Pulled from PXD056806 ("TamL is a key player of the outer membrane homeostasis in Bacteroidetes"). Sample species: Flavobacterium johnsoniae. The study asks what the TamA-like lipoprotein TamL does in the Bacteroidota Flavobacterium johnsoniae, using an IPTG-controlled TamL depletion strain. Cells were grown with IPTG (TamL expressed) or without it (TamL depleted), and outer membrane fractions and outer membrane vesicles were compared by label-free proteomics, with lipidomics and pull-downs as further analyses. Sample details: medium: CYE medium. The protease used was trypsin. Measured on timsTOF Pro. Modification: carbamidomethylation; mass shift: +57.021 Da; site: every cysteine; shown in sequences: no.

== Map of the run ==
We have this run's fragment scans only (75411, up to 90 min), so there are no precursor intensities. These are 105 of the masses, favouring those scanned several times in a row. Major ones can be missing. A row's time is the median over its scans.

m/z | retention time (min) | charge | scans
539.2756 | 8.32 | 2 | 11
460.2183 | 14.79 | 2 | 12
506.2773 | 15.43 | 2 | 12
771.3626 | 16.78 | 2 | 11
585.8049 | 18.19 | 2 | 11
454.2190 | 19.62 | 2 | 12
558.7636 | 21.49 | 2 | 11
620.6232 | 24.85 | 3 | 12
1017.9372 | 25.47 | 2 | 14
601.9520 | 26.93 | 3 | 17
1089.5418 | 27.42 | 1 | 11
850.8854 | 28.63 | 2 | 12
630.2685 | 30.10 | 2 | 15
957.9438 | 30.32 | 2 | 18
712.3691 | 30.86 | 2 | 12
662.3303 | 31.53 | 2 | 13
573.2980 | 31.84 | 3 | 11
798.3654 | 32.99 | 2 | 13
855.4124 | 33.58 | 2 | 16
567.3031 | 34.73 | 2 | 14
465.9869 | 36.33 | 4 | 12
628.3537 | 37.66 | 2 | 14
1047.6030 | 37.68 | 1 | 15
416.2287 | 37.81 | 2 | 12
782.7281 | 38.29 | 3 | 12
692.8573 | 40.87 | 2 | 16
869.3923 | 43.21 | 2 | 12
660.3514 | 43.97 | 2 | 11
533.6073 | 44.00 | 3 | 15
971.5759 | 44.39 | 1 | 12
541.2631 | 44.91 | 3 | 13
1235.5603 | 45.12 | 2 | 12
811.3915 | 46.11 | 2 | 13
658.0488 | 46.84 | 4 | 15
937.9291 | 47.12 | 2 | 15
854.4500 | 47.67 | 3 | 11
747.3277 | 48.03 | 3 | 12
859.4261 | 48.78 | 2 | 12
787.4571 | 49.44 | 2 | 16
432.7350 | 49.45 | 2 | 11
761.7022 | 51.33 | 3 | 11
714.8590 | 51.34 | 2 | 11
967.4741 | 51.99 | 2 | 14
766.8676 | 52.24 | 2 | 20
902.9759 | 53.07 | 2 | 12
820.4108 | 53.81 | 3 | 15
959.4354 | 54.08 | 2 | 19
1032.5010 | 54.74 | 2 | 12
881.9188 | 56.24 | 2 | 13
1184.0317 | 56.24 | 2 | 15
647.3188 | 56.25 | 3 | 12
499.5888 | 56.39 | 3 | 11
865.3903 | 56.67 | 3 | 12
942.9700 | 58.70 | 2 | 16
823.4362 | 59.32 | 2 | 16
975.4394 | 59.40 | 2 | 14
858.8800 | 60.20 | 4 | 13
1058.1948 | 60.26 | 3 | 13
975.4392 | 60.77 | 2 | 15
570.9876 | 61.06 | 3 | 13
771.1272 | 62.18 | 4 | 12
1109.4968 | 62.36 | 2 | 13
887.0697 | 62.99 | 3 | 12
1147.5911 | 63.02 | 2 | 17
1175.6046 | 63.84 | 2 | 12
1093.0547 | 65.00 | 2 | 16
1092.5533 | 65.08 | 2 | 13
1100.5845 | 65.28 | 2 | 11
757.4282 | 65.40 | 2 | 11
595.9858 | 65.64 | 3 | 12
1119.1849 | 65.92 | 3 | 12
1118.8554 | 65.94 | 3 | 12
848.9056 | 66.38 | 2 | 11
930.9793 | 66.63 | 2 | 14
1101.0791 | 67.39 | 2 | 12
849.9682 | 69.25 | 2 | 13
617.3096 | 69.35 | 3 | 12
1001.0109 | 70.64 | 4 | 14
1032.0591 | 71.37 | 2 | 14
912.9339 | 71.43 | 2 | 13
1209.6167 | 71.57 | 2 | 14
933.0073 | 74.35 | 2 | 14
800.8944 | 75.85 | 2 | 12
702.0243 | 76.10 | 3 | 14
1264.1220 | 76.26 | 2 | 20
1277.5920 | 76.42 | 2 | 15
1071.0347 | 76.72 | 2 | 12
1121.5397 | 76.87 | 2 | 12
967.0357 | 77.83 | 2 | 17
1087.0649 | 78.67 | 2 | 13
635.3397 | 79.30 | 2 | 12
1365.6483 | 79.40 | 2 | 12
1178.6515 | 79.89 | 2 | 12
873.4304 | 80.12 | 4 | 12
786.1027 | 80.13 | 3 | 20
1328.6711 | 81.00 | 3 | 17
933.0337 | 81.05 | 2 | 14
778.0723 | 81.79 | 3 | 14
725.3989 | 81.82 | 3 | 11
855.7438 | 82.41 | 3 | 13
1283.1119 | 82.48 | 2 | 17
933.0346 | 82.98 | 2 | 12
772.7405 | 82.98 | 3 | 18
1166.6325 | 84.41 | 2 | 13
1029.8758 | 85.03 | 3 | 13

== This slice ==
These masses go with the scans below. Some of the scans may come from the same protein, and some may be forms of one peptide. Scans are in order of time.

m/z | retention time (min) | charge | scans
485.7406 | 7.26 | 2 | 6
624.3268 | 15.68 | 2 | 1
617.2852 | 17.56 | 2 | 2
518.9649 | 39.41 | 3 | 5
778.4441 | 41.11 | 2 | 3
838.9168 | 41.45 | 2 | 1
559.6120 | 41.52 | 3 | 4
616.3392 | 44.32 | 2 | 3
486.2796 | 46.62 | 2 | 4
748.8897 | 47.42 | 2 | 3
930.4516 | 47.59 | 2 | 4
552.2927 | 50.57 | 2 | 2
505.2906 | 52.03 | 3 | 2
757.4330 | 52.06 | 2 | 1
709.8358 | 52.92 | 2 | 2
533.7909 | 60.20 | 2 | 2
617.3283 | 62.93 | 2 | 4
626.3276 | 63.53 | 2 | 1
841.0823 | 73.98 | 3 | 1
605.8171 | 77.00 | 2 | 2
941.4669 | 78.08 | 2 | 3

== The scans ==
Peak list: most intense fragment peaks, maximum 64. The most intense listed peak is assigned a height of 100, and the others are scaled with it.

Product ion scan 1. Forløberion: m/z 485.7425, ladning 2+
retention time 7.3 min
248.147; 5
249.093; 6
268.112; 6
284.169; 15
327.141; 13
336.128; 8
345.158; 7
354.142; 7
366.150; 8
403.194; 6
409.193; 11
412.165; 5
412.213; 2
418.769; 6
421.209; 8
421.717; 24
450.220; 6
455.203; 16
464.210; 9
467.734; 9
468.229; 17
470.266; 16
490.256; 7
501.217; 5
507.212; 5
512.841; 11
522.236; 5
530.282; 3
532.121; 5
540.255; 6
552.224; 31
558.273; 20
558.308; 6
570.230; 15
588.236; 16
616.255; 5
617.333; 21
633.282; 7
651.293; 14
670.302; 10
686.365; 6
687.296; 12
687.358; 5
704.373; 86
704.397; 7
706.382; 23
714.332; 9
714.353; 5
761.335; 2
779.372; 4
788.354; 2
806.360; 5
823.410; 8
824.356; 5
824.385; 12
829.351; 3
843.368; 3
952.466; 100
Best match: EHSFSVHK 99%
From: Phosphatidylcholine 1-acylhydrolase (SAMN05444388_10277, A0A1M5IGF8)
Fragment assignments:
248.147; 5 "?"
249.093; 6 "b(2)-H2O"
268.112; 6 "?"
284.169; 15 "y(2)"
327.141; 13 "?"
336.128; 8 "b(3)-H2O"
345.158; 7 "?"
354.142; 7 "b(3)"
366.150; 8 "?"
403.194; 6 "?"
409.193; 11 "?"
412.165; 5 "?"
412.213; 2 "y(7)-H2O²⁺"
418.769; 6 "?"
421.209; 8 "y(7)²⁺"
421.717; 24 "?"
450.220; 6 "?"
455.203; 16 "?"
464.210; 9 "?"
467.734; 9 "?"
468.229; 17 "?"
470.266; 16 "y(4)"
490.256; 7 "?"
501.217; 5 "b(4)"
507.212; 5 "?"
512.841; 11 "?"
522.236; 5 "?"
530.282; 3 "?"
532.121; 5 "?"
540.255; 6 "?"
552.224; 31 "?"
558.273; 20 "?"
558.308; 6 "?"
570.230; 15 "b(5)-H2O"
588.236; 16 "b(5)"
616.255; 5 "?"
617.333; 21 "y(5)"
633.282; 7 "?"
651.293; 14 "?"
670.302; 10 "?"
686.365; 6 "y(6)-H2O"
687.296; 12 "b(6)"
687.358; 5 "y(6)-NH3"
704.373; 86 "y(6)"
704.397; 7 "?"
706.382; 23 "?"
714.332; 9 "?"
714.353; 5 "?"
761.335; 2 "?"
779.372; 4 "?"
788.354; 2 "?"
806.360; 5 "b(7)-H2O"
823.410; 8 "y(7)-H2O"
824.356; 5 "b(7)"
824.385; 12 "y(7)-NH3"
829.351; 3 "?"
843.368; 3 "?"
952.466; 100 "?"

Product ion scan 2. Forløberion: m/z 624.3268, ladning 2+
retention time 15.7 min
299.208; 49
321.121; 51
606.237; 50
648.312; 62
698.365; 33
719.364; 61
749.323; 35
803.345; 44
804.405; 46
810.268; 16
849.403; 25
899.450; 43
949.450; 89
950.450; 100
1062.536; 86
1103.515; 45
Best match: GKITEADSIADK 90%
From: ATP-dependent DNA helicase RecQ (SAMN05444388_103119, A0A1M5KKP0)
Fragment assignments:
299.208; 49 "b(3)"
321.121; 51 "?"
606.237; 50 "?"
648.312; 62 "y(6)"
698.365; 33 "?"
719.364; 61 "y(7)"
749.323; 35 "?"
803.345; 44 "?"
804.405; 46 "?"
810.268; 16 "?"
849.403; 25 "?"
899.450; 43 "?"
949.450; 89 "y(9)"
950.450; 100 "y(9)+i"
1062.536; 86 "y(10)"
1103.515; 45 "?"

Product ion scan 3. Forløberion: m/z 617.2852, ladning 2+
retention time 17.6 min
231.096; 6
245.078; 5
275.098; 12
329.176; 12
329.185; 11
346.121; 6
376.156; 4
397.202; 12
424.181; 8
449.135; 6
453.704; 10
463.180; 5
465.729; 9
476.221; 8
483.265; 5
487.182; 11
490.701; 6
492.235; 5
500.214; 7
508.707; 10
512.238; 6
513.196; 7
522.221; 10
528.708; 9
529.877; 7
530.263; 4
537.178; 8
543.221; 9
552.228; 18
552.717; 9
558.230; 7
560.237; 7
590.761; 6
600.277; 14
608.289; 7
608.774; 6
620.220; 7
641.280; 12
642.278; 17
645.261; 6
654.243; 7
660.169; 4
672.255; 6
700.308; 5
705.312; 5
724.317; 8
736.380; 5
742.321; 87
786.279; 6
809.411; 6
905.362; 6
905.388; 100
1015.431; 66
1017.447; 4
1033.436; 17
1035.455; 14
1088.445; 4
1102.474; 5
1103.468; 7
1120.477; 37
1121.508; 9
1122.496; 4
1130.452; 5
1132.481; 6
Best match: LSQYTEDYSK 99%
From: NADP-dependent alcohol dehydrogenase (SAMN05444388_10952, A0A1M5RZC6)
Fragment assignments:
231.096; 6 "internal-TE"
245.078; 5 "internal-ED"
275.098; 12 "?"
329.176; 12 "?"
329.185; 11 "b(3)"
346.121; 6 "internal-TED"
376.156; 4 "?"
397.202; 12 "y(3)"
424.181; 8 "?"
449.135; 6 "?"
453.704; 10 "?"
463.180; 5 "?"
465.729; 9 "?"
476.221; 8 "?"
483.265; 5 "?"
487.182; 11 "?"
490.701; 6 "?"
492.235; 5 "?"
500.214; 7 "?"
508.707; 10 "y(8)-NH3²⁺"
512.238; 6 "y(4)"
513.196; 7 "?"
522.221; 10 "internal-QYTE"
528.708; 9 "?"
529.877; 7 "?"
530.263; 4 "?"
537.178; 8 "?"
543.221; 9 "?"
552.228; 18 "y(9)-NH3²⁺"
552.717; 9 "?"
558.230; 7 "?"
560.237; 7 "?"
590.761; 6 "?"
600.277; 14 "?"
608.289; 7 "precursor-H2O²⁺"
608.774; 6 "precursor-NH3²⁺"
620.220; 7 "?"
641.280; 12 "y(5)"
642.278; 17 "?"
645.261; 6 "?"
654.243; 7 "?"
660.169; 4 "?"
672.255; 6 "?"
700.308; 5 "?"
705.312; 5 "b(6)-NH3"
724.317; 8 "y(6)-H2O"
736.380; 5 "?"
742.321; 87 "y(6)"
786.279; 6 "?"
809.411; 6 "?"
905.362; 6 "?"
905.388; 100 "y(7)"
1015.431; 66 "y(8)-H2O"
1017.447; 4 "?"
1033.436; 17 "y(8)"
1035.455; 14 "?"
1088.445; 4 "?"
1102.474; 5 "y(9)-H2O"
1103.468; 7 "y(9)-NH3"
1120.477; 37 "y(9)"
1121.508; 9 "?"
1122.496; 4 "?"
1130.452; 5 "?"
1132.481; 6 "?"

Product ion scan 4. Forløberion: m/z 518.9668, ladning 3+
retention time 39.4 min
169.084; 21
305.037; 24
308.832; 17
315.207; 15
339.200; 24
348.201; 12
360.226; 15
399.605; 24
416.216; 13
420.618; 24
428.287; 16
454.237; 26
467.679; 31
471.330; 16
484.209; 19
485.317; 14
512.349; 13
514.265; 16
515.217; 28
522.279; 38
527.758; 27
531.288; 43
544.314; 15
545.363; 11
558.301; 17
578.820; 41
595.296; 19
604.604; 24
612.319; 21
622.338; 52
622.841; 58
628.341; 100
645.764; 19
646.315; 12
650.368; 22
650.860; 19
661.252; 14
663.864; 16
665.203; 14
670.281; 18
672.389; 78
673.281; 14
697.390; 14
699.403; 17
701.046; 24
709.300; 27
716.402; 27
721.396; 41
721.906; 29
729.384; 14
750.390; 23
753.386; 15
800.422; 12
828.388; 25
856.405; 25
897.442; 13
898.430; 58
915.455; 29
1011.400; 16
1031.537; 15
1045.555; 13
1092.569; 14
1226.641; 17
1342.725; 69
Best match: IVVSIKDATPNGNVK 99%
From: Large ribosomal subunit protein uL14 (rplN, A5FMZ0)
Fragment assignments:
169.084; 21 "?"
305.037; 24 "?"
308.832; 17 "?"
315.207; 15 "?"
339.200; 24 "?"
348.201; 12 "?"
360.226; 15 "y(3)"
399.605; 24 "?"
416.216; 13 "internal-KDAT"
420.618; 24 "?"
428.287; 16 "internal-VSIK"
454.237; 26 "?"
467.679; 31 "?"
471.330; 16 "?"
484.209; 19 "?"
485.317; 14 "?"
512.349; 13 "b(5)"
514.265; 16 "y(5)-NH3"
515.217; 28 "?"
522.279; 38 "y(10)²⁺"
527.758; 27 "?"
531.288; 43 "y(5)"
544.314; 15 "?"
545.363; 11 "?"
558.301; 17 "?"
578.820; 41 "y(11)²⁺"
595.296; 19 "?"
604.604; 24 "?"
612.319; 21 "?"
622.338; 52 "y(12)²⁺"
622.841; 58 "y(12)²⁺+i"
628.341; 100 "y(6)"
645.764; 19 "?"
646.315; 12 "?"
650.368; 22 "?"
650.860; 19 "?"
661.252; 14 "?"
663.864; 16 "?"
665.203; 14 "?"
670.281; 18 "?"
672.389; 78 "?"
673.281; 14 "?"
697.390; 14 "?"
699.403; 17 "?"
701.046; 24 "?"
709.300; 27 "?"
716.402; 27 "?"
721.396; 41 "y(14)²⁺"
721.906; 29 "?"
729.384; 14 "y(7)"
750.390; 23 "?"
753.386; 15 "?"
800.422; 12 "y(8)"
828.388; 25 "?"
856.405; 25 "?"
897.442; 13 "y(9)-H2O"
898.430; 58 "y(9)-NH3"
915.455; 29 "y(9)"
1011.400; 16 "?"
1031.537; 15 "?"
1045.555; 13 "?"
1092.569; 14 "?"
1226.641; 17 "y(12)-NH3"
1342.725; 69 "y(13)"

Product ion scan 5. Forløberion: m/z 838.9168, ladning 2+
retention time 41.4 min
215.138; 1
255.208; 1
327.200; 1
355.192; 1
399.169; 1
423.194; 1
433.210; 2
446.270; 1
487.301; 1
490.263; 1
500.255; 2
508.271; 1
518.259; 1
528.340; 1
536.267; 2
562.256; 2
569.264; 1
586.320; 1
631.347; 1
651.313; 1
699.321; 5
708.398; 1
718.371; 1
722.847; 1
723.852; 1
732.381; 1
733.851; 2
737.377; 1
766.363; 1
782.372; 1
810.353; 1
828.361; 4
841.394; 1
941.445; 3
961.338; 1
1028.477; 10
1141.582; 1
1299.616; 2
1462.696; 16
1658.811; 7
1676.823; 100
Best match: LTYGTISLEHESNGR 99%
From: Phosphatidylcholine 1-acylhydrolase (SAMN05444388_10277, A0A1M5IGF8)
Fragment assignments:
215.138; 1 "b(2)"
255.208; 1 "?"
327.200; 1 "?"
355.192; 1 "?"
399.169; 1 "?"
423.194; 1 "?"
433.210; 2 "y(4)"
446.270; 1 "?"
487.301; 1 "?"
490.263; 1 "?"
500.255; 2 "?"
508.271; 1 "?"
518.259; 1 "b(5)-H2O"
528.340; 1 "?"
536.267; 2 "b(5)"
562.256; 2 "y(5)"
569.264; 1 "?"
586.320; 1 "?"
631.347; 1 "b(6)-H2O"
651.313; 1 "?"
699.321; 5 "y(6)"
708.398; 1 "?"
718.371; 1 "b(7)-H2O"
722.847; 1 "y(13)-H2O²⁺"
723.852; 1 "?"
732.381; 1 "?"
733.851; 2 "?"
737.377; 1 "?"
766.363; 1 "?"
782.372; 1 "y(14)²⁺"
810.353; 1 "y(7)-H2O"
828.361; 4 "y(7)"
841.394; 1 "?"
941.445; 3 "y(8)"
961.338; 1 "?"
1028.477; 10 "y(9)"
1141.582; 1 "y(10)"
1299.616; 2 "y(12)"
1462.696; 16 "y(13)"
1658.811; 7 "?"
1676.823; 100 "precursor"

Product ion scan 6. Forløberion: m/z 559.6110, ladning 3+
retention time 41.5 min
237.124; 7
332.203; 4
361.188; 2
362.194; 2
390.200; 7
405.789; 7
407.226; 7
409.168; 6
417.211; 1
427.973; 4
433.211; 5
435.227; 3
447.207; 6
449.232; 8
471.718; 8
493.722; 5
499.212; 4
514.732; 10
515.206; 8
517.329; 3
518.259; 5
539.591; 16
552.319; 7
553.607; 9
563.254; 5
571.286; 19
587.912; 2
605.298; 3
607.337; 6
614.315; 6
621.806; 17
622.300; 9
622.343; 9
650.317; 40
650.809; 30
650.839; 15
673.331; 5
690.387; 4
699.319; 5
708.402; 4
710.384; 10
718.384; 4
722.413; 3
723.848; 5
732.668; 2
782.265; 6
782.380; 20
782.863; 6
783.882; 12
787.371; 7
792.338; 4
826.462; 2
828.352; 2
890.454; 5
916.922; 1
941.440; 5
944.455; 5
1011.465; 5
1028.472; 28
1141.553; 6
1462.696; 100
The same neutral mass as scan 5, at another charge and at about the same time. Recurring here: that scan's y(4), y(6), y(7), y(8), y(9), y(13) and y(14)²⁺.
Best match: LTYGTISLEHESNGR 99%
From: Phosphatidylcholine 1-acylhydrolase (SAMN05444388_10277, A0A1M5IGF8)
Fragment assignments:
237.124; 7 "?"
332.203; 4 "?"
361.188; 2 "?"
362.194; 2 "?"
390.200; 7 "?"
405.789; 7 "?"
407.226; 7 "a(4)"
409.168; 6 "?"
417.211; 1 "b(4)-H2O"
427.973; 4 "?"
433.211; 5 "y(4)"
435.227; 3 "b(4)"
447.207; 6 "?"
449.232; 8 "?"
471.718; 8 "?"
493.722; 5 "?"
499.212; 4 "?"
514.732; 10 "y(9)²⁺"
515.206; 8 "?"
517.329; 3 "?"
518.259; 5 "b(5)-H2O"
539.591; 16 "?"
552.319; 7 "?"
553.607; 9 "precursor-H2O³⁺"
563.254; 5 "?"
571.286; 19 "y(10)²⁺"
587.912; 2 "?"
605.298; 3 "?"
607.337; 6 "?"
614.315; 6 "?"
621.806; 17 "y(11)²⁺"
622.300; 9 "?"
622.343; 9 "?"
650.317; 40 "y(12)²⁺"
650.809; 30 "?"
650.839; 15 "?"
673.331; 5 "?"
690.387; 4 "?"
699.319; 5 "y(6)"
708.402; 4 "?"
710.384; 10 "?"
718.384; 4 "b(7)-H2O"
722.413; 3 "?"
723.848; 5 "?"
732.668; 2 "?"
782.265; 6 "?"
782.380; 20 "y(14)²⁺"
782.863; 6 "?"
783.882; 12 "?"
787.371; 7 "?"
792.338; 4 "?"
826.462; 2 "?"
828.352; 2 "y(7)"
890.454; 5 "?"
916.922; 1 "?"
941.440; 5 "y(8)"
944.455; 5 "?"
1011.465; 5 "y(9)-NH3"
1028.472; 28 "y(9)"
1141.553; 6 "y(10)"
1462.696; 100 "y(13)"

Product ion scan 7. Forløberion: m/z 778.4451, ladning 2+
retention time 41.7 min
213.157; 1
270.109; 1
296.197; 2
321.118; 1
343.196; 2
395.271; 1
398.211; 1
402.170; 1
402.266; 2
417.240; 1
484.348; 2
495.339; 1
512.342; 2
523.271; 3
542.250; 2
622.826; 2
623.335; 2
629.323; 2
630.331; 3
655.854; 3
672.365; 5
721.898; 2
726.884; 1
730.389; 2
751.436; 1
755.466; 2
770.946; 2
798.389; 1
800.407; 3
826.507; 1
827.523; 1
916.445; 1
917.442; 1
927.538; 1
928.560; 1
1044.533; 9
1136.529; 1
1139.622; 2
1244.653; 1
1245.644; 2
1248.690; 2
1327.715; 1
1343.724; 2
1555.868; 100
Against scan 4, the neutral mass is about 1.00 Da heavier. The peaks in common include that scan's b(5). Shifted by that mass, divided by the ion's charge: that scan's y(6) to 629.323, y(9) to 916.445, y(12)²⁺ to 622.826, y(13) to 1343.724, y(14)²⁺ to 721.898.
Best match: IVVSIKDATPN[Deamidated]GNVK 90%
From: Large ribosomal subunit protein uL14 (rplN, A5FMZ0)
Fragment assignments:
213.157; 1 "b(2)"
270.109; 1 "internal-PN[Deamidated]G"
296.197; 2 "?"
321.118; 1 "?"
343.196; 2 "y(3)-NH3"
395.271; 1 "?"
398.211; 1 "?"
402.170; 1 "?"
402.266; 2 "?"
417.240; 1 "y(4)"
484.348; 2 "a(5)"
495.339; 1 "?"
512.342; 2 "b(5)"
523.271; 3 "?"
542.250; 2 "?"
622.826; 2 "y(12)²⁺"
623.335; 2 "?"
629.323; 2 "y(6)"
630.331; 3 "?"
655.854; 3 "b(13)²⁺"
672.365; 5 "y(13)²⁺"
721.898; 2 "y(14)²⁺"
726.884; 1 "?"
730.389; 2 "?"
751.436; 1 "?"
755.466; 2 "b(7)"
770.946; 2 "?"
798.389; 1 "?"
800.407; 3 "?"
826.507; 1 "b(8)"
827.523; 1 "?"
916.445; 1 "y(9)"
917.442; 1 "y(9)+i"
927.538; 1 "b(9)"
928.560; 1 "?"
1044.533; 9 "y(10)"
1136.529; 1 "?"
1139.622; 2 "b(11)"
1244.653; 1 "y(12)"
1245.644; 2 "?"
1248.690; 2 "?"
1327.715; 1 "?"
1343.724; 2 "y(13)"
1555.868; 100 "precursor"

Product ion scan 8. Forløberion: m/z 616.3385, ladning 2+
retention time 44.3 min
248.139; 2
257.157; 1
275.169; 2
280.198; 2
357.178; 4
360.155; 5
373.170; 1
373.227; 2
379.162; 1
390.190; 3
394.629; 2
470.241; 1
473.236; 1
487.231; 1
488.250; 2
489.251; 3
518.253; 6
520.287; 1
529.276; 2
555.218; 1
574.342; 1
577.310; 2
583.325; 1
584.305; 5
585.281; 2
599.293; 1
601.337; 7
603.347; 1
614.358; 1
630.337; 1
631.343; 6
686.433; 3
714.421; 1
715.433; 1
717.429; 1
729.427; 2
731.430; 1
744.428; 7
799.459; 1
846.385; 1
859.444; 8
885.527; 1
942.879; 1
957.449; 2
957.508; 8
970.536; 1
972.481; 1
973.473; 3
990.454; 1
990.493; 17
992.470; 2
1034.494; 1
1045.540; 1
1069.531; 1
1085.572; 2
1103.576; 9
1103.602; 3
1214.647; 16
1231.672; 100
Best match: KIMDILQDQK 99%
From: Outer membrane transport energization protein ExbD (Fjoh_0492, A5FMP3)
Fragment assignments:
248.139; 2 "?"
257.157; 1 "?"
275.169; 2 "y(2)"
280.198; 2 "?"
357.178; 4 "internal-LQD"
360.155; 5 "?"
373.170; 1 "y(3)-NH3"
373.227; 2 "b(3)"
379.162; 1 "?"
390.190; 3 "?"
394.629; 2 "?"
470.241; 1 "b(4)-H2O"
473.236; 1 "?"
487.231; 1 "y(8)-NH3²⁺"
488.250; 2 "b(4)"
489.251; 3 "?"
518.253; 6 "y(4)"
520.287; 1 "?"
529.276; 2 "?"
555.218; 1 "?"
574.342; 1 "?"
577.310; 2 "?"
583.325; 1 "b(5)-H2O"
584.305; 5 "b(5)-NH3"
585.281; 2 "?"
599.293; 1 "?"
601.337; 7 "b(5)"
603.347; 1 "?"
614.358; 1 "?"
630.337; 1 "?"
631.343; 6 "y(5)"
686.433; 3 "?"
714.421; 1 "b(6)"
715.433; 1 "?"
717.429; 1 "?"
729.427; 2 "?"
731.430; 1 "?"
744.428; 7 "y(6)"
799.459; 1 "?"
846.385; 1 "?"
859.444; 8 "y(7)"
885.527; 1 "?"
942.879; 1 "?"
957.449; 2 "?"
957.508; 8 "b(8)"
970.536; 1 "?"
972.481; 1 "y(8)-H2O"
973.473; 3 "y(8)-NH3"
990.454; 1 "?"
990.493; 17 "y(8)"
992.470; 2 "?"
1034.494; 1 "?"
1045.540; 1 "?"
1069.531; 1 "?"
1085.572; 2 "b(9)"
1103.576; 9 "y(9)"
1103.602; 3 "?"
1214.647; 16 "?"
1231.672; 100 "precursor"

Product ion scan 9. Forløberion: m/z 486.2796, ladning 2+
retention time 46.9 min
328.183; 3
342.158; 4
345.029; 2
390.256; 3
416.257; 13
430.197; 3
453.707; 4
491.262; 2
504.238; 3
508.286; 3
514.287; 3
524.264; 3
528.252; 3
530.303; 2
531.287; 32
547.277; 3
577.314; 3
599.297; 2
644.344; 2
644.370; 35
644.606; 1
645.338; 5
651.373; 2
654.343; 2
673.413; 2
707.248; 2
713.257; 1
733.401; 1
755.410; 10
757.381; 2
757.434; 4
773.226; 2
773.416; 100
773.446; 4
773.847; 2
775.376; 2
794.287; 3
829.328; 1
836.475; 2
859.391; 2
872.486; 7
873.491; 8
Best match: VVEIDALGR 99%
From: Transcriptional regulator MraZ (mraZ, A0A1M5FTU9)
Fragment assignments:
328.183; 3 "b(3)"
342.158; 4 "?"
345.029; 2 "?"
390.256; 3 "?"
416.257; 13 "y(4)"
430.197; 3 "?"
453.707; 4 "?"
491.262; 2 "?"
504.238; 3 "?"
508.286; 3 "?"
514.287; 3 "?"
524.264; 3 "?"
528.252; 3 "?"
530.303; 2 "?"
531.287; 32 "y(5)"
547.277; 3 "?"
577.314; 3 "?"
599.297; 2 "?"
644.344; 2 "?"
644.370; 35 "y(6)"
644.606; 1 "?"
645.338; 5 "?"
651.373; 2 "?"
654.343; 2 "?"
673.413; 2 "?"
707.248; 2 "?"
713.257; 1 "?"
733.401; 1 "?"
755.410; 10 "y(7)-H2O"
757.381; 2 "?"
757.434; 4 "?"
773.226; 2 "?"
773.416; 100 "y(7)"
773.446; 4 "?"
773.847; 2 "?"
775.376; 2 "?"
794.287; 3 "?"
829.328; 1 "?"
836.475; 2 "?"
859.391; 2 "?"
872.486; 7 "y(8)"
873.491; 8 "?"

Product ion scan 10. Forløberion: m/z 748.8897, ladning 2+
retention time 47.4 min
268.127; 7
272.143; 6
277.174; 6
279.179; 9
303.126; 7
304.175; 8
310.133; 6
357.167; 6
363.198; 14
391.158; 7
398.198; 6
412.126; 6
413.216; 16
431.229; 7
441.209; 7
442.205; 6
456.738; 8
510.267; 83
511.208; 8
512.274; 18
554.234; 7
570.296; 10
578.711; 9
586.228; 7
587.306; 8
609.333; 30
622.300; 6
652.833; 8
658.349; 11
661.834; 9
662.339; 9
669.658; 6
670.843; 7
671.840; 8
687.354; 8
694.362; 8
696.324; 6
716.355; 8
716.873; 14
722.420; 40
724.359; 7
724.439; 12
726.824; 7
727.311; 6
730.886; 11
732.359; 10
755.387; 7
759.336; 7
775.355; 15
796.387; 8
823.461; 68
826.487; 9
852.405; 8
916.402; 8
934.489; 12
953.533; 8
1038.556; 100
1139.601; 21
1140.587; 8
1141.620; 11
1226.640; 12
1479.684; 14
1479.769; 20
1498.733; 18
Best match: GVNSTSQTLVFSTR 99%
From: Fibronectin, type III domain protein (Fjoh_0621, A5FMB7)
Fragment assignments:
268.127; 7 "?"
272.143; 6 "?"
277.174; 6 "?"
279.179; 9 "?"
303.126; 7 "internal-NST"
304.175; 8 "?"
310.133; 6 "?"
357.167; 6 "?"
363.198; 14 "y(3)"
391.158; 7 "?"
398.198; 6 "?"
412.126; 6 "?"
413.216; 16 "?"
431.229; 7 "?"
441.209; 7 "b(5)-H2O"
442.205; 6 "?"
456.738; 8 "?"
510.267; 83 "y(4)"
511.208; 8 "?"
512.274; 18 "?"
554.234; 7 "?"
570.296; 10 "?"
578.711; 9 "?"
586.228; 7 "?"
587.306; 8 "?"
609.333; 30 "y(5)"
622.300; 6 "?"
652.833; 8 "?"
658.349; 11 "?"
661.834; 9 "y(12)-H2O²⁺"
662.339; 9 "y(12)-H2O²⁺+i"
669.658; 6 "?"
670.843; 7 "y(12)²⁺"
671.840; 8 "?"
687.354; 8 "?"
694.362; 8 "?"
696.324; 6 "?"
716.355; 8 "?"
716.873; 14 "?"
722.420; 40 "y(6)"
724.359; 7 "?"
724.439; 12 "?"
726.824; 7 "?"
727.311; 6 "?"
730.886; 11 "?"
732.359; 10 "?"
755.387; 7 "?"
759.336; 7 "?"
775.355; 15 "b(8)"
796.387; 8 "?"
823.461; 68 "y(7)"
826.487; 9 "?"
852.405; 8 "?"
916.402; 8 "?"
934.489; 12 "y(8)-NH3"
953.533; 8 "?"
1038.556; 100 "y(9)"
1139.601; 21 "y(10)"
1140.587; 8 "?"
1141.620; 11 "?"
1226.640; 12 "y(11)"
1479.684; 14 "?"
1479.769; 20 "?"
1498.733; 18 "?"

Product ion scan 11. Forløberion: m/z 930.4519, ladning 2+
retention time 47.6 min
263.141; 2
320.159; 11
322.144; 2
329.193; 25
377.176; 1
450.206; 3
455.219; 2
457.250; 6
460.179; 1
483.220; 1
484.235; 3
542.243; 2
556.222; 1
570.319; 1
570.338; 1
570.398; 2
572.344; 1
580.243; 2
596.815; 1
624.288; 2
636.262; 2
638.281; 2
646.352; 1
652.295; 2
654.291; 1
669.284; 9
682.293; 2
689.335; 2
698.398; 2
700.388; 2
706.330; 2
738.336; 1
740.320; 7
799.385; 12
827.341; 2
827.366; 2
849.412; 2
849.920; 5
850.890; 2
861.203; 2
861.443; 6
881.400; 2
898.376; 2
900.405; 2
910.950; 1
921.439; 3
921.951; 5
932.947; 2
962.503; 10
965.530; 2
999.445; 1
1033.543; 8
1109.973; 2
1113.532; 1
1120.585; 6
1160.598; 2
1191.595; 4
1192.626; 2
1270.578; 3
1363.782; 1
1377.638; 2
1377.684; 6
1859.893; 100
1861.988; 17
Best match: YVGYGEASATYQIQPGR 99%
From: Phosphatidylcholine 1-acylhydrolase (SAMN05444388_10277, A0A1M5IGF8)
Fragment assignments:
263.141; 2 "b(2)"
320.159; 11 "b(3)"
322.144; 2 "?"
329.193; 25 "y(3)"
377.176; 1 "?"
450.206; 3 "?"
455.219; 2 "?"
457.250; 6 "y(4)"
460.179; 1 "?"
483.220; 1 "b(4)"
484.235; 3 "?"
542.243; 2 "?"
556.222; 1 "?"
570.319; 1 "?"
570.338; 1 "y(5)"
570.398; 2 "?"
572.344; 1 "?"
580.243; 2 "?"
596.815; 1 "?"
624.288; 2 "?"
636.262; 2 "?"
638.281; 2 "?"
646.352; 1 "?"
652.295; 2 "?"
654.291; 1 "?"
669.284; 9 "b(6)"
682.293; 2 "?"
689.335; 2 "y(13)²⁺"
698.398; 2 "y(6)"
700.388; 2 "?"
706.330; 2 "?"
738.336; 1 "?"
740.320; 7 "b(7)"
799.385; 12 "y(15)²⁺"
827.341; 2 "?"
827.366; 2 "b(8)"
849.412; 2 "?"
849.920; 5 "?"
850.890; 2 "?"
861.203; 2 "?"
861.443; 6 "y(7)"
881.400; 2 "?"
898.376; 2 "b(9)"
900.405; 2 "?"
910.950; 1 "?"
921.439; 3 "precursor-H2O²⁺"
921.951; 5 "precursor-NH3²⁺"
932.947; 2 "?"
962.503; 10 "y(8)"
965.530; 2 "?"
999.445; 1 "b(10)"
1033.543; 8 "y(9)"
1109.973; 2 "?"
1113.532; 1 "?"
1120.585; 6 "y(10)"
1160.598; 2 "?"
1191.595; 4 "y(11)"
1192.626; 2 "?"
1270.578; 3 "?"
1363.782; 1 "?"
1377.638; 2 "?"
1377.684; 6 "y(13)"
1859.893; 100 "precursor"
1861.988; 17 "?"

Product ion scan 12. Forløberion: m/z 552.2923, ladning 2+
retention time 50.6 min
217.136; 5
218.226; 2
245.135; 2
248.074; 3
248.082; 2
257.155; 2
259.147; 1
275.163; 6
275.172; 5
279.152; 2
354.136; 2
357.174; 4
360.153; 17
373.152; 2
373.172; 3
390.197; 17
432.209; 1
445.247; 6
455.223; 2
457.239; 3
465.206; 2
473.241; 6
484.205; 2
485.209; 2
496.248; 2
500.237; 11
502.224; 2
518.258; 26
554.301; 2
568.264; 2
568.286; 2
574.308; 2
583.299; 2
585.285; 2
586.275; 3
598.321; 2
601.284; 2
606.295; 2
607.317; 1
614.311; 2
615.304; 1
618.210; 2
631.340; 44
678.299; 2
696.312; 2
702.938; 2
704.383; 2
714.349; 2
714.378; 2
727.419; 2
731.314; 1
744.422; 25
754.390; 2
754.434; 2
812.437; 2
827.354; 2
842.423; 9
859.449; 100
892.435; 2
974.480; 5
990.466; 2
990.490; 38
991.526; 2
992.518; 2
Compared with scan 8, this peptide measures about 128.09 Da lighter. Recurring here: that scan's y(2), y(4), y(5), y(6), y(7) and y(8). Shifted by that mass: scan 8's b(4) to 360.153 (b(3) here), b(5) to 473.241 (b(4) here).
Best match: IMDILQDQK 99%
From: Outer membrane transport energization protein ExbD (Fjoh_0492, A5FMP3)
Fragment assignments:
217.136; 5 "a(2)"
218.226; 2 "?"
245.135; 2 "?"
248.074; 3 "?"
248.082; 2 "?"
257.155; 2 "?"
259.147; 1 "?"
275.163; 6 "?"
275.172; 5 "y(2)"
279.152; 2 "?"
354.136; 2 "?"
357.174; 4 "internal-LQD"
360.153; 17 "b(3)"
373.152; 2 "?"
373.172; 3 "y(3)-NH3"
390.197; 17 "y(3)"
432.209; 1 "?"
445.247; 6 "a(4)"
455.223; 2 "?"
457.239; 3 "?"
465.206; 2 "?"
473.241; 6 "b(4)"
484.205; 2 "?"
485.209; 2 "?"
496.248; 2 "?"
500.237; 11 "?"
502.224; 2 "?"
518.258; 26 "y(4)"
554.301; 2 "?"
568.264; 2 "?"
568.286; 2 "?"
574.308; 2 "?"
583.299; 2 "?"
585.285; 2 "?"
586.275; 3 "?"
598.321; 2 "?"
601.284; 2 "?"
606.295; 2 "?"
607.317; 1 "?"
614.311; 2 "y(5)-NH3"
615.304; 1 "?"
618.210; 2 "?"
631.340; 44 "y(5)"
678.299; 2 "?"
696.312; 2 "?"
702.938; 2 "?"
704.383; 2 "?"
714.349; 2 "?"
714.378; 2 "b(6)"
727.419; 2 "?"
731.314; 1 "?"
744.422; 25 "y(6)"
754.390; 2 "?"
754.434; 2 "?"
812.437; 2 "?"
827.354; 2 "?"
842.423; 9 "y(7)-NH3"
859.449; 100 "y(7)"
892.435; 2 "?"
974.480; 5 "?"
990.466; 2 "?"
990.490; 38 "y(8)"
991.526; 2 "?"
992.518; 2 "?"

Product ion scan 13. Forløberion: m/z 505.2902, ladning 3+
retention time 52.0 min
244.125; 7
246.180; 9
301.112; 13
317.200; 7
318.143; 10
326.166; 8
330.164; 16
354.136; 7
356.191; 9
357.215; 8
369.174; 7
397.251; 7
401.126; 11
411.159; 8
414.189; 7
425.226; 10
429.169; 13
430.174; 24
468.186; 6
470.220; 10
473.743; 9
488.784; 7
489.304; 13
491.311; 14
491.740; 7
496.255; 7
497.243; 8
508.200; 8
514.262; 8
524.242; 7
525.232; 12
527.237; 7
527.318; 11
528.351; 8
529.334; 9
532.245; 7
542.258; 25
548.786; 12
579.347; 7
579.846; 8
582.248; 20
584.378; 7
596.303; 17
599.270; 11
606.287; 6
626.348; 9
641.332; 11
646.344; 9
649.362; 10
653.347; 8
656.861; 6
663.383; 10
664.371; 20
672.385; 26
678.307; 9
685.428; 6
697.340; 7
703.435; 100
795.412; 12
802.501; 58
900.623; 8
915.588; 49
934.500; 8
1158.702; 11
Best match: GLGENQLVTLDKVK 99%
From: NADP-dependent alcohol dehydrogenase (SAMN05444388_10952, A0A1M5RZC6)
Fragment assignments:
244.125; 7 "?"
246.180; 9 "y(2)"
301.112; 13 "internal-GEN"
317.200; 7 "?"
318.143; 10 "?"
326.166; 8 "?"
330.164; 16 "internal-TLD"
354.136; 7 "?"
356.191; 9 "internal-NQL"
357.215; 8 "internal-LDK"
369.174; 7 "?"
397.251; 7 "?"
401.126; 11 "?"
411.159; 8 "?"
414.189; 7 "?"
425.226; 10 "?"
429.169; 13 "internal-GENQ"
430.174; 24 "?"
468.186; 6 "?"
470.220; 10 "?"
473.743; 9 "?"
488.784; 7 "?"
489.304; 13 "y(4)"
491.311; 14 "?"
491.740; 7 "?"
496.255; 7 "?"
497.243; 8 "?"
508.200; 8 "?"
514.262; 8 "?"
524.242; 7 "?"
525.232; 12 "?"
527.237; 7 "?"
527.318; 11 "?"
528.351; 8 "?"
529.334; 9 "?"
532.245; 7 "?"
542.258; 25 "?"
548.786; 12 "?"
579.347; 7 "y(10)²⁺"
579.846; 8 "y(10)²⁺+i"
582.248; 20 "b(6)-NH3"
584.378; 7 "y(5)-H2O"
596.303; 17 "?"
599.270; 11 "b(6)"
606.287; 6 "?"
626.348; 9 "?"
641.332; 11 "?"
646.344; 9 "?"
649.362; 10 "?"
653.347; 8 "?"
656.861; 6 "?"
663.383; 10 "y(12)-H2O²⁺"
664.371; 20 "?"
672.385; 26 "y(12)²⁺"
678.307; 9 "?"
685.428; 6 "y(6)-H2O"
697.340; 7 "?"
703.435; 100 "y(6)"
795.412; 12 "?"
802.501; 58 "y(7)"
900.623; 8 "?"
915.588; 49 "y(8)"
934.500; 8 "?"
1158.702; 11 "?"

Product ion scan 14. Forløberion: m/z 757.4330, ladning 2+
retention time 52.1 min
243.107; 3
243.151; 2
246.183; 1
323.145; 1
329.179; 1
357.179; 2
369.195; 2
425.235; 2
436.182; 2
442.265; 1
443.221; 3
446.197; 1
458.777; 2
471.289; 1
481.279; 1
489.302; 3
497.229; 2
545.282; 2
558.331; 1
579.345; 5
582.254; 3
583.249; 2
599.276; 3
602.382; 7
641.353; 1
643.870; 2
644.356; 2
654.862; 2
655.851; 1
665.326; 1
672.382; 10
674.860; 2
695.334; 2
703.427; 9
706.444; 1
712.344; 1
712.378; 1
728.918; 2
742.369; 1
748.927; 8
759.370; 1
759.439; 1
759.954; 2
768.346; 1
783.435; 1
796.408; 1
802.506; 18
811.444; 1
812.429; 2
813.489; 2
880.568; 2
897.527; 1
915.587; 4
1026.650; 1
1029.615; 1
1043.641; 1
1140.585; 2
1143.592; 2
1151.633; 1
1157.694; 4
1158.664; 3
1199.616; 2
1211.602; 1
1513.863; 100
Same neutral mass as scan 13, in a different charge state and at about the same time. Shared peaks include scan 13's b(6), y(2), y(4), y(6), y(7), y(8), y(10)²⁺ and y(12)²⁺.
Best match: GLGENQLVTLDKVK 99%
From: NADP-dependent alcohol dehydrogenase (SAMN05444388_10952, A0A1M5RZC6)
Fragment assignments:
243.107; 3 "?"
243.151; 2 "?"
246.183; 1 "y(2)"
323.145; 1 "?"
329.179; 1 "a(4)"
357.179; 2 "b(4)"
369.195; 2 "?"
425.235; 2 "?"
436.182; 2 "?"
442.265; 1 "internal-QLVT"
443.221; 3 "?"
446.197; 1 "?"
458.777; 2 "?"
471.289; 1 "y(4)-H2O"
481.279; 1 "?"
489.302; 3 "y(4)"
497.229; 2 "?"
545.282; 2 "?"
558.331; 1 "?"
579.345; 5 "y(10)²⁺"
582.254; 3 "b(6)-NH3"
583.249; 2 "?"
599.276; 3 "b(6)"
602.382; 7 "y(5)"
641.353; 1 "?"
643.870; 2 "y(11)²⁺"
644.356; 2 "?"
654.862; 2 "?"
655.851; 1 "?"
665.326; 1 "?"
672.382; 10 "y(12)²⁺"
674.860; 2 "?"
695.334; 2 "b(7)-NH3"
703.427; 9 "y(6)"
706.444; 1 "?"
712.344; 1 "?"
712.378; 1 "?"
728.918; 2 "y(13)²⁺"
742.369; 1 "?"
748.927; 8 "precursor-NH3²⁺"
759.370; 1 "?"
759.439; 1 "?"
759.954; 2 "?"
768.346; 1 "?"
783.435; 1 "a(8)"
796.408; 1 "?"
802.506; 18 "y(7)"
811.444; 1 "b(8)"
812.429; 2 "?"
813.489; 2 "?"
880.568; 2 "?"
897.527; 1 "?"
915.587; 4 "y(8)"
1026.650; 1 "?"
1029.615; 1 "?"
1043.641; 1 "y(9)"
1140.585; 2 "b(11)"
1143.592; 2 "?"
1151.633; 1 "?"
1157.694; 4 "y(10)"
1158.664; 3 "?"
1199.616; 2 "?"
1211.602; 1 "?"
1513.863; 100 "precursor"

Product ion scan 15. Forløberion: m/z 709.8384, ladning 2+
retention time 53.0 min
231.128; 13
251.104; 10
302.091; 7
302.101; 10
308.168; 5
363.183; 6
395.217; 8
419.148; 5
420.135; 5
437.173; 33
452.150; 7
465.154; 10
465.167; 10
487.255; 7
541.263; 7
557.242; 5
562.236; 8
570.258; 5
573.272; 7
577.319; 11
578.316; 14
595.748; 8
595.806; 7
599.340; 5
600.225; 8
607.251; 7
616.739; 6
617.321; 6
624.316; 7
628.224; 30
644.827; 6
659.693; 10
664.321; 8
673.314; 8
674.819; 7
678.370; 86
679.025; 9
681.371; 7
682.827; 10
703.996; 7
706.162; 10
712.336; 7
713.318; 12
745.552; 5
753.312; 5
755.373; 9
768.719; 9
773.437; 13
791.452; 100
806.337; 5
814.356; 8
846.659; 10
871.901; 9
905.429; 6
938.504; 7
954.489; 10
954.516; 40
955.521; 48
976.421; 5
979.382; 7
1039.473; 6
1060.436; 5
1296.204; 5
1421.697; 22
Best match: ADDYYITITESK 99%
From: DNA-binding protein (SAMN05444388_10662, A0A1M5PUZ5)
Fragment assignments:
231.128; 13 "?"
251.104; 10 "?"
302.091; 7 "?"
302.101; 10 "b(3)"
308.168; 5 "?"
363.183; 6 "y(3)"
395.217; 8 "?"
419.148; 5 "?"
420.135; 5 "?"
437.173; 33 "?"
452.150; 7 "?"
465.154; 10 "?"
465.167; 10 "b(4)"
487.255; 7 "?"
541.263; 7 "internal-YYIT"
557.242; 5 "?"
562.236; 8 "?"
570.258; 5 "?"
573.272; 7 "?"
577.319; 11 "y(5)"
578.316; 14 "?"
595.748; 8 "?"
595.806; 7 "?"
599.340; 5 "?"
600.225; 8 "?"
607.251; 7 "?"
616.739; 6 "?"
617.321; 6 "?"
624.316; 7 "?"
628.224; 30 "b(5)"
644.827; 6 "?"
659.693; 10 "?"
664.321; 8 "?"
673.314; 8 "?"
674.819; 7 "?"
678.370; 86 "y(6)"
679.025; 9 "?"
681.371; 7 "?"
682.827; 10 "?"
703.996; 7 "?"
706.162; 10 "?"
712.336; 7 "?"
713.318; 12 "?"
745.552; 5 "?"
753.312; 5 "?"
755.373; 9 "?"
768.719; 9 "?"
773.437; 13 "y(7)-H2O"
791.452; 100 "y(7)"
806.337; 5 "?"
814.356; 8 "?"
846.659; 10 "?"
871.901; 9 "?"
905.429; 6 "?"
938.504; 7 "?"
954.489; 10 "?"
954.516; 40 "y(8)"
955.521; 48 "y(8)+i"
976.421; 5 "?"
979.382; 7 "?"
1039.473; 6 "?"
1060.436; 5 "?"
1296.204; 5 "?"
1421.697; 22 "?"

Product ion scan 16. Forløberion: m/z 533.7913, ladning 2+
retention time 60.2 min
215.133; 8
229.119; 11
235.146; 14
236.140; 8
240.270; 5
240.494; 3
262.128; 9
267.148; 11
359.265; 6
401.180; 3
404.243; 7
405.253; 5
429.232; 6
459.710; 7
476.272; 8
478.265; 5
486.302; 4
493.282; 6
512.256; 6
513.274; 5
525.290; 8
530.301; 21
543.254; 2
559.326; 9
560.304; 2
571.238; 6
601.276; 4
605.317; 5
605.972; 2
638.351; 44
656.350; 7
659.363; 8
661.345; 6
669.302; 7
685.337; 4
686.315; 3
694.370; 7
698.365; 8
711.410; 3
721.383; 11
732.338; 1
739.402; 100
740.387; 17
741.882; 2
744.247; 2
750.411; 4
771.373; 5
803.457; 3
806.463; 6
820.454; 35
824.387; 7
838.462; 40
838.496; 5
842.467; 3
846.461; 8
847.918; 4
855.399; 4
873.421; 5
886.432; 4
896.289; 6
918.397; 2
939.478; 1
Best match: DLVTFSGISK 99%
From: Transcriptional regulator MraZ (mraZ, A0A1M5FTU9)
Fragment assignments:
215.133; 8 "?"
229.119; 11 "b(2)"
235.146; 14 "?"
236.140; 8 "?"
240.270; 5 "?"
240.494; 3 "?"
262.128; 9 "?"
267.148; 11 "?"
359.265; 6 "?"
401.180; 3 "?"
404.243; 7 "y(4)"
405.253; 5 "?"
429.232; 6 "b(4)"
459.710; 7 "?"
476.272; 8 "y(9)²⁺"
478.265; 5 "?"
486.302; 4 "?"
493.282; 6 "?"
512.256; 6 "?"
513.274; 5 "?"
525.290; 8 "?"
530.301; 21 "?"
543.254; 2 "?"
559.326; 9 "?"
560.304; 2 "?"
571.238; 6 "?"
601.276; 4 "?"
605.317; 5 "?"
605.972; 2 "?"
638.351; 44 "y(6)"
656.350; 7 "?"
659.363; 8 "?"
661.345; 6 "?"
669.302; 7 "?"
685.337; 4 "?"
686.315; 3 "?"
694.370; 7 "?"
698.365; 8 "?"
711.410; 3 "?"
721.383; 11 "y(7)-H2O"
732.338; 1 "?"
739.402; 100 "y(7)"
740.387; 17 "?"
741.882; 2 "?"
744.247; 2 "?"
750.411; 4 "?"
771.373; 5 "?"
803.457; 3 "?"
806.463; 6 "?"
820.454; 35 "y(8)-H2O"
824.387; 7 "?"
838.462; 40 "y(8)"
838.496; 5 "?"
842.467; 3 "?"
846.461; 8 "?"
847.918; 4 "?"
855.399; 4 "?"
873.421; 5 "?"
886.432; 4 "?"
896.289; 6 "?"
918.397; 2 "?"
939.478; 1 "?"

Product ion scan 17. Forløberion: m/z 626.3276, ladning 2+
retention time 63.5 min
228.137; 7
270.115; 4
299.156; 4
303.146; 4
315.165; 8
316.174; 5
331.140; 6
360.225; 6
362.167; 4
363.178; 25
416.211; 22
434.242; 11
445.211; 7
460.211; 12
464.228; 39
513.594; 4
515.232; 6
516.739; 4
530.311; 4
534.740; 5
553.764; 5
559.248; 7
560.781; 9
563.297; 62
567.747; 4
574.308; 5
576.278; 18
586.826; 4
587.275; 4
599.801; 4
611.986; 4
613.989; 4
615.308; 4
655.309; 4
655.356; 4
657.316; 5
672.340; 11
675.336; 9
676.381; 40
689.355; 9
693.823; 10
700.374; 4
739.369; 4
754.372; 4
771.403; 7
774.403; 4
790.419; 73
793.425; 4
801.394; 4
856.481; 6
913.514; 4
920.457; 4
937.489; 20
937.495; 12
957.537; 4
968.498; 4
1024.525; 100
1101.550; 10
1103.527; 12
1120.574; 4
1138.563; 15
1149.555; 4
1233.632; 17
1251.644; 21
Best match: INSFNLVTGMR 99%
From: Outer membrane transport energization protein ExbD (Fjoh_0492, A5FMP3)
Fragment assignments:
228.137; 7 "b(2)"
270.115; 4 "?"
299.156; 4 "?"
303.146; 4 "?"
315.165; 8 "b(3)"
316.174; 5 "?"
331.140; 6 "?"
360.225; 6 "?"
362.167; 4 "?"
363.178; 25 "y(3)"
416.211; 22 "?"
434.242; 11 "?"
445.211; 7 "b(4)-NH3"
460.211; 12 "?"
464.228; 39 "y(4)"
513.594; 4 "?"
515.232; 6 "?"
516.739; 4 "?"
530.311; 4 "?"
534.740; 5 "?"
553.764; 5 "?"
559.248; 7 "b(5)-NH3"
560.781; 9 "y(10)-H2O²⁺"
563.297; 62 "y(5)"
567.747; 4 "?"
574.308; 5 "?"
576.278; 18 "b(5)"
586.826; 4 "?"
587.275; 4 "?"
599.801; 4 "?"
611.986; 4 "?"
613.989; 4 "?"
615.308; 4 "?"
655.309; 4 "?"
655.356; 4 "?"
657.316; 5 "?"
672.340; 11 "b(6)-NH3"
675.336; 9 "?"
676.381; 40 "y(6)"
689.355; 9 "b(6)"
693.823; 10 "?"
700.374; 4 "?"
739.369; 4 "?"
754.372; 4 "?"
771.403; 7 "b(7)-NH3"
774.403; 4 "?"
790.419; 73 "y(7)"
793.425; 4 "?"
801.394; 4 "?"
856.481; 6 "?"
913.514; 4 "?"
920.457; 4 "y(8)-NH3"
937.489; 20 "?"
937.495; 12 "y(8)"
957.537; 4 "?"
968.498; 4 "?"
1024.525; 100 "y(9)"
1101.550; 10 "?"
1103.527; 12 "?"
1120.574; 4 "y(10)-H2O"
1138.563; 15 "y(10)"
1149.555; 4 "?"
1233.632; 17 "?"
1251.644; 21 "precursor"

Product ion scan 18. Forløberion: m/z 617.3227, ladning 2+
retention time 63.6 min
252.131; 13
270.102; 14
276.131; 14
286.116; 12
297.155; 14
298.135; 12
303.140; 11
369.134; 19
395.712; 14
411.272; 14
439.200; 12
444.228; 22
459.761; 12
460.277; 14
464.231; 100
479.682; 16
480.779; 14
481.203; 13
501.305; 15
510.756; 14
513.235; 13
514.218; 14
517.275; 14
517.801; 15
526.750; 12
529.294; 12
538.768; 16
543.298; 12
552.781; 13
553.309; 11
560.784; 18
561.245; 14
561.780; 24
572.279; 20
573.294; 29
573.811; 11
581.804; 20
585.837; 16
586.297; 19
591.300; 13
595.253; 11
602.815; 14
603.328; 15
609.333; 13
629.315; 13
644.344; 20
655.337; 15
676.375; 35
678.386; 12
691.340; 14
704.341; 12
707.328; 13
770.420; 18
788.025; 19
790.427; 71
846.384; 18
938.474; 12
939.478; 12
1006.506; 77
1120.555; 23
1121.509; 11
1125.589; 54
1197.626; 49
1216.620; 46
Compared with scan 17, the neutral mass is about 18.01 Da lighter. Shared peaks include scan 17's y(4), y(6) and y(7). Shifted by that mass: scan 17's b(3) to 297.155, y(9) to 1006.506, y(10) to 1120.555.
Best match: INS[Dehydrated]FNLVTGMR 85%
From: Outer membrane transport energization protein ExbD (Fjoh_0492, A5FMP3)
Fragment assignments:
252.131; 13 "?"
270.102; 14 "?"
276.131; 14 "?"
286.116; 12 "?"
297.155; 14 "b(3)"
298.135; 12 "?"
303.140; 11 "?"
369.134; 19 "?"
395.712; 14 "y(7)²⁺"
411.272; 14 "?"
439.200; 12 "?"
444.228; 22 "b(4)"
459.761; 12 "?"
460.277; 14 "?"
464.231; 100 "y(4)"
479.682; 16 "?"
480.779; 14 "?"
481.203; 13 "?"
501.305; 15 "?"
510.756; 14 "?"
513.235; 13 "?"
514.218; 14 "?"
517.275; 14 "?"
517.801; 15 "?"
526.750; 12 "?"
529.294; 12 "?"
538.768; 16 "?"
543.298; 12 "?"
552.781; 13 "?"
553.309; 11 "?"
560.784; 18 "y(10)²⁺"
561.245; 14 "?"
561.780; 24 "?"
572.279; 20 "?"
573.294; 29 "?"
573.811; 11 "?"
581.804; 20 "?"
585.837; 16 "?"
586.297; 19 "?"
591.300; 13 "?"
595.253; 11 "?"
602.815; 14 "?"
603.328; 15 "?"
609.333; 13 "?"
629.315; 13 "?"
644.344; 20 "?"
655.337; 15 "?"
676.375; 35 "y(6)"
678.386; 12 "?"
691.340; 14 "?"
704.341; 12 "?"
707.328; 13 "?"
770.420; 18 "b(7)"
788.025; 19 "?"
790.427; 71 "y(7)"
846.384; 18 "?"
938.474; 12 "?"
939.478; 12 "?"
1006.506; 77 "y(9)"
1120.555; 23 "y(10)"
1121.509; 11 "?"
1125.589; 54 "?"
1197.626; 49 "?"
1216.620; 46 "?"

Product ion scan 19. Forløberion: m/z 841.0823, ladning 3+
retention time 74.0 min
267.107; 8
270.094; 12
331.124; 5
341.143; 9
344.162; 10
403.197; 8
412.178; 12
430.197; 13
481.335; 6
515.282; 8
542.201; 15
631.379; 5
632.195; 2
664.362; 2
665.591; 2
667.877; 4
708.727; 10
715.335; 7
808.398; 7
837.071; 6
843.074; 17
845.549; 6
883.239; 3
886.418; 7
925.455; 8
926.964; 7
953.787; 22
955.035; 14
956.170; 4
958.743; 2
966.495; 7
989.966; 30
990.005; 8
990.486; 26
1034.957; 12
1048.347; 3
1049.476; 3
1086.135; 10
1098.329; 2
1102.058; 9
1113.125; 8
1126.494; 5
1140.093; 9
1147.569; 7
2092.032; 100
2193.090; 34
Best match: DNTVIESNVVNFQWDELDGAKK 60%
From: Fibronectin, type III domain protein (Fjoh_0621, A5FMB7), if the peptide is right
Fragment assignments:
267.107; 8 "?"
270.094; 12 "?"
331.124; 5 "b(3)"
341.143; 9 "?"
344.162; 10 "?"
403.197; 8 "?"
412.178; 12 "b(4)-H2O"
430.197; 13 "b(4)"
481.335; 6 "?"
515.282; 8 "?"
542.201; 15 "?"
631.379; 5 "y(6)"
632.195; 2 "?"
664.362; 2 "?"
665.591; 2 "?"
667.877; 4 "?"
708.727; 10 "?"
715.335; 7 "?"
808.398; 7 "?"
837.071; 6 "?"
843.074; 17 "?"
845.549; 6 "?"
883.239; 3 "?"
886.418; 7 "?"
925.455; 8 "y(16)²⁺"
926.964; 7 "?"
953.787; 22 "?"
955.035; 14 "?"
956.170; 4 "?"
958.743; 2 "?"
966.495; 7 "?"
989.966; 30 "y(17)²⁺"
990.005; 8 "?"
990.486; 26 "?"
1034.957; 12 "?"
1048.347; 3 "?"
1049.476; 3 "?"
1086.135; 10 "?"
1098.329; 2 "?"
1102.058; 9 "?"
1113.125; 8 "?"
1126.494; 5 "?"
1140.093; 9 "?"
1147.569; 7 "?"
2092.032; 100 "y(18)"
2193.090; 34 "?"

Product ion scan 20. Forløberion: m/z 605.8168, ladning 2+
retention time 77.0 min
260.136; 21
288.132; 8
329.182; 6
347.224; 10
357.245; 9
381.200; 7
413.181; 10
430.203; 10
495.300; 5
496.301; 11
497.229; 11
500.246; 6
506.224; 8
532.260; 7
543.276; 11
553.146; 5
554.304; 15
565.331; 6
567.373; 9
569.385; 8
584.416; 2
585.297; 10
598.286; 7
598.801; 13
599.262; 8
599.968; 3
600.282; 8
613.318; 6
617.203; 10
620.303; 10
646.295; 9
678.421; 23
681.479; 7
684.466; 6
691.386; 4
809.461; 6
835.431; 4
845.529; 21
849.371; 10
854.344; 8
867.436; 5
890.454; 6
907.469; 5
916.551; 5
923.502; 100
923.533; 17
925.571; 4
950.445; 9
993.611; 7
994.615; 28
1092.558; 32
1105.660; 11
Best match: TWNMLAFSLK 99%
From: Phosphatidylcholine 1-acylhydrolase (SAMN05444388_10277, A0A1M5IGF8)
Fragment assignments:
260.136; 21 "a(2)"
288.132; 8 "b(2)"
329.182; 6 "?"
347.224; 10 "y(3)"
357.245; 9 "?"
381.200; 7 "?"
413.181; 10 "?"
430.203; 10 "?"
495.300; 5 "?"
496.301; 11 "?"
497.229; 11 "?"
500.246; 6 "?"
506.224; 8 "?"
532.260; 7 "?"
543.276; 11 "?"
553.146; 5 "?"
554.304; 15 "?"
565.331; 6 "y(5)"
567.373; 9 "?"
569.385; 8 "?"
584.416; 2 "?"
585.297; 10 "?"
598.286; 7 "?"
598.801; 13 "?"
599.262; 8 "?"
599.968; 3 "?"
600.282; 8 "?"
613.318; 6 "?"
617.203; 10 "?"
620.303; 10 "?"
646.295; 9 "b(5)"
678.421; 23 "y(6)"
681.479; 7 "?"
684.466; 6 "?"
691.386; 4 "?"
809.461; 6 "y(7)"
835.431; 4 "?"
845.529; 21 "?"
849.371; 10 "?"
854.344; 8 "?"
867.436; 5 "?"
890.454; 6 "?"
907.469; 5 "?"
916.551; 5 "?"
923.502; 100 "y(8)"
923.533; 17 "?"
925.571; 4 "?"
950.445; 9 "?"
993.611; 7 "?"
994.615; 28 "?"
1092.558; 32 "y(9)-NH3"
1105.660; 11 "?"

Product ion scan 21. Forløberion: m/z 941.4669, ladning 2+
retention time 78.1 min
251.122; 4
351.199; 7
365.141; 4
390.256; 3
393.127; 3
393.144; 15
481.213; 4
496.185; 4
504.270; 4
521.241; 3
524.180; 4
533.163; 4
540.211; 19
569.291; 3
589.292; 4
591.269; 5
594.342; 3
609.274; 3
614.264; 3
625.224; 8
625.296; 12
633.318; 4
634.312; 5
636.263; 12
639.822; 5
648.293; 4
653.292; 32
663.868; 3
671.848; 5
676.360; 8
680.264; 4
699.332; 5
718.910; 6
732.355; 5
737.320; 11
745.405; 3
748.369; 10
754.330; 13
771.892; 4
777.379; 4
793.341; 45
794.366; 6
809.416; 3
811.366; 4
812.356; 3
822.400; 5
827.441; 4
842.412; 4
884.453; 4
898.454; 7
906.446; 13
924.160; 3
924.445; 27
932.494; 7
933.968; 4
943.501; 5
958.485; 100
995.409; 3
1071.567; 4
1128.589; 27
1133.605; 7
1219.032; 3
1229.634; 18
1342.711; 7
Best match: DNYFLTGIPLDEDITR 99%
From: Phosphatidylcholine 1-acylhydrolase (SAMN05444388_10277, A0A1M5IGF8)
Fragment assignments:
251.122; 4 "?"
351.199; 7 "?"
365.141; 4 "a(3)"
390.256; 3 "?"
393.127; 3 "?"
393.144; 15 "b(3)"
481.213; 4 "?"
496.185; 4 "?"
504.270; 4 "y(4)"
521.241; 3 "?"
524.180; 4 "?"
533.163; 4 "?"
540.211; 19 "b(4)"
569.291; 3 "?"
589.292; 4 "?"
591.269; 5 "?"
594.342; 3 "?"
609.274; 3 "?"
614.264; 3 "?"
625.224; 8 "?"
625.296; 12 "a(5)"
633.318; 4 "y(5)"
634.312; 5 "?"
636.263; 12 "b(5)-NH3"
639.822; 5 "?"
648.293; 4 "?"
653.292; 32 "b(5)"
663.868; 3 "?"
671.848; 5 "?"
676.360; 8 "?"
680.264; 4 "?"
699.332; 5 "?"
718.910; 6 "?"
732.355; 5 "?"
737.320; 11 "b(6)-NH3"
745.405; 3 "y(13)²⁺"
748.369; 10 "?"
754.330; 13 "b(6)"
771.892; 4 "?"
777.379; 4 "?"
793.341; 45 "b(7)-H2O"
794.366; 6 "?"
809.416; 3 "?"
811.366; 4 "b(7)"
812.356; 3 "?"
822.400; 5 "?"
827.441; 4 "?"
842.412; 4 "?"
884.453; 4 "?"
898.454; 7 "?"
906.446; 13 "b(8)-H2O"
924.160; 3 "?"
924.445; 27 "b(8)"
932.494; 7 "?"
933.968; 4 "?"
943.501; 5 "?"
958.485; 100 "y(8)"
995.409; 3 "?"
1071.567; 4 "y(9)"
1128.589; 27 "y(10)"
1133.605; 7 "?"
1219.032; 3 "?"
1229.634; 18 "y(11)"
1342.711; 7 "y(12)"

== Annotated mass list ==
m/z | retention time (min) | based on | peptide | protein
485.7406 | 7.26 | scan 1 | EHSFSVHK | Phosphatidylcholine 1-acylhydrolase (A0A1M5IGF8)
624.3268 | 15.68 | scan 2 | GKITEADSIADK | ATP-dependent DNA helicase RecQ (A0A1M5KKP0)
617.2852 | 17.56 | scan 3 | LSQYTEDYSK | NADP-dependent alcohol dehydrogenase (A0A1M5RZC6)
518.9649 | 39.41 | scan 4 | IVVSIKDATPNGNVK | rplN
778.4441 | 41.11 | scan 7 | IVVSIKDATPN[Deamidated]GNVK | rplN
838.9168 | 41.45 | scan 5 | LTYGTISLEHESNGR | Phosphatidylcholine 1-acylhydrolase (A0A1M5IGF8)
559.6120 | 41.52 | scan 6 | LTYGTISLEHESNGR | Phosphatidylcholine 1-acylhydrolase (A0A1M5IGF8)
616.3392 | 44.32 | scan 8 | KIMDILQDQK | Outer membrane transport energization protein ExbD (A5FMP3)
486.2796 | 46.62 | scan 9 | VVEIDALGR | mraZ
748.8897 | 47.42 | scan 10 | GVNSTSQTLVFSTR | Fibronectin, type III domain protein (A5FMB7)
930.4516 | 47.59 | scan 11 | YVGYGEASATYQIQPGR | Phosphatidylcholine 1-acylhydrolase (A0A1M5IGF8)
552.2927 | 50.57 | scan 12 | IMDILQDQK | Outer membrane transport energization protein ExbD (A5FMP3)
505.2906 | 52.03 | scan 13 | GLGENQLVTLDKVK | NADP-dependent alcohol dehydrogenase (A0A1M5RZC6)
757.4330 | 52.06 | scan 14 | GLGENQLVTLDKVK | NADP-dependent alcohol dehydrogenase (A0A1M5RZC6)
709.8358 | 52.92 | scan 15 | ADDYYITITESK | DNA-binding protein (A0A1M5PUZ5)
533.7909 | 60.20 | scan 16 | DLVTFSGISK | mraZ
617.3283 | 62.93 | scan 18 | INS[Dehydrated]FNLVTGMR | Outer membrane transport energization protein ExbD (A5FMP3)
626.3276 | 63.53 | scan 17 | INSFNLVTGMR | Outer membrane transport energization protein ExbD (A5FMP3)
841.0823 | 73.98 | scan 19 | DNTVIESNVVNFQWDELDGAKK (uncertain) | Fibronectin, type III domain protein (A5FMB7), if the peptide is right
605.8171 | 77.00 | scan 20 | TWNMLAFSLK | Phosphatidylcholine 1-acylhydrolase (A0A1M5IGF8)
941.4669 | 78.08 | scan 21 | DNYFLTGIPLDEDITR | Phosphatidylcholine 1-acylhydrolase (A0A1M5IGF8)

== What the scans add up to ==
- Scans 1, 5, 6, 11, 20 and 21: 5 peptides of Phosphatidylcholine 1-acylhydrolase (SAMN05444388_10277, A0A1M5IGF8). These scans cover residues 37-60, 127-141, 148-157 and 186-202 of its 273 residues.
- Scans 3, 13 and 14: 2 peptides of NADP-dependent alcohol dehydrogenase (SAMN05444388_10952, A0A1M5RZC6). These scans cover residues 340-349 and 365-378 of its 385 residues.
- Scans 8, 12, 17 and 18: 3 peptides of Outer membrane transport energization protein ExbD (Fjoh_0492, A5FMP3). These scans cover residues 184-204 of its 208 residues.
- Scans 9 and 16: 2 peptides of Transcriptional regulator MraZ (mraZ, A0A1M5FTU9). These scans cover residues 85-93 and 99-108 of its 157 residues.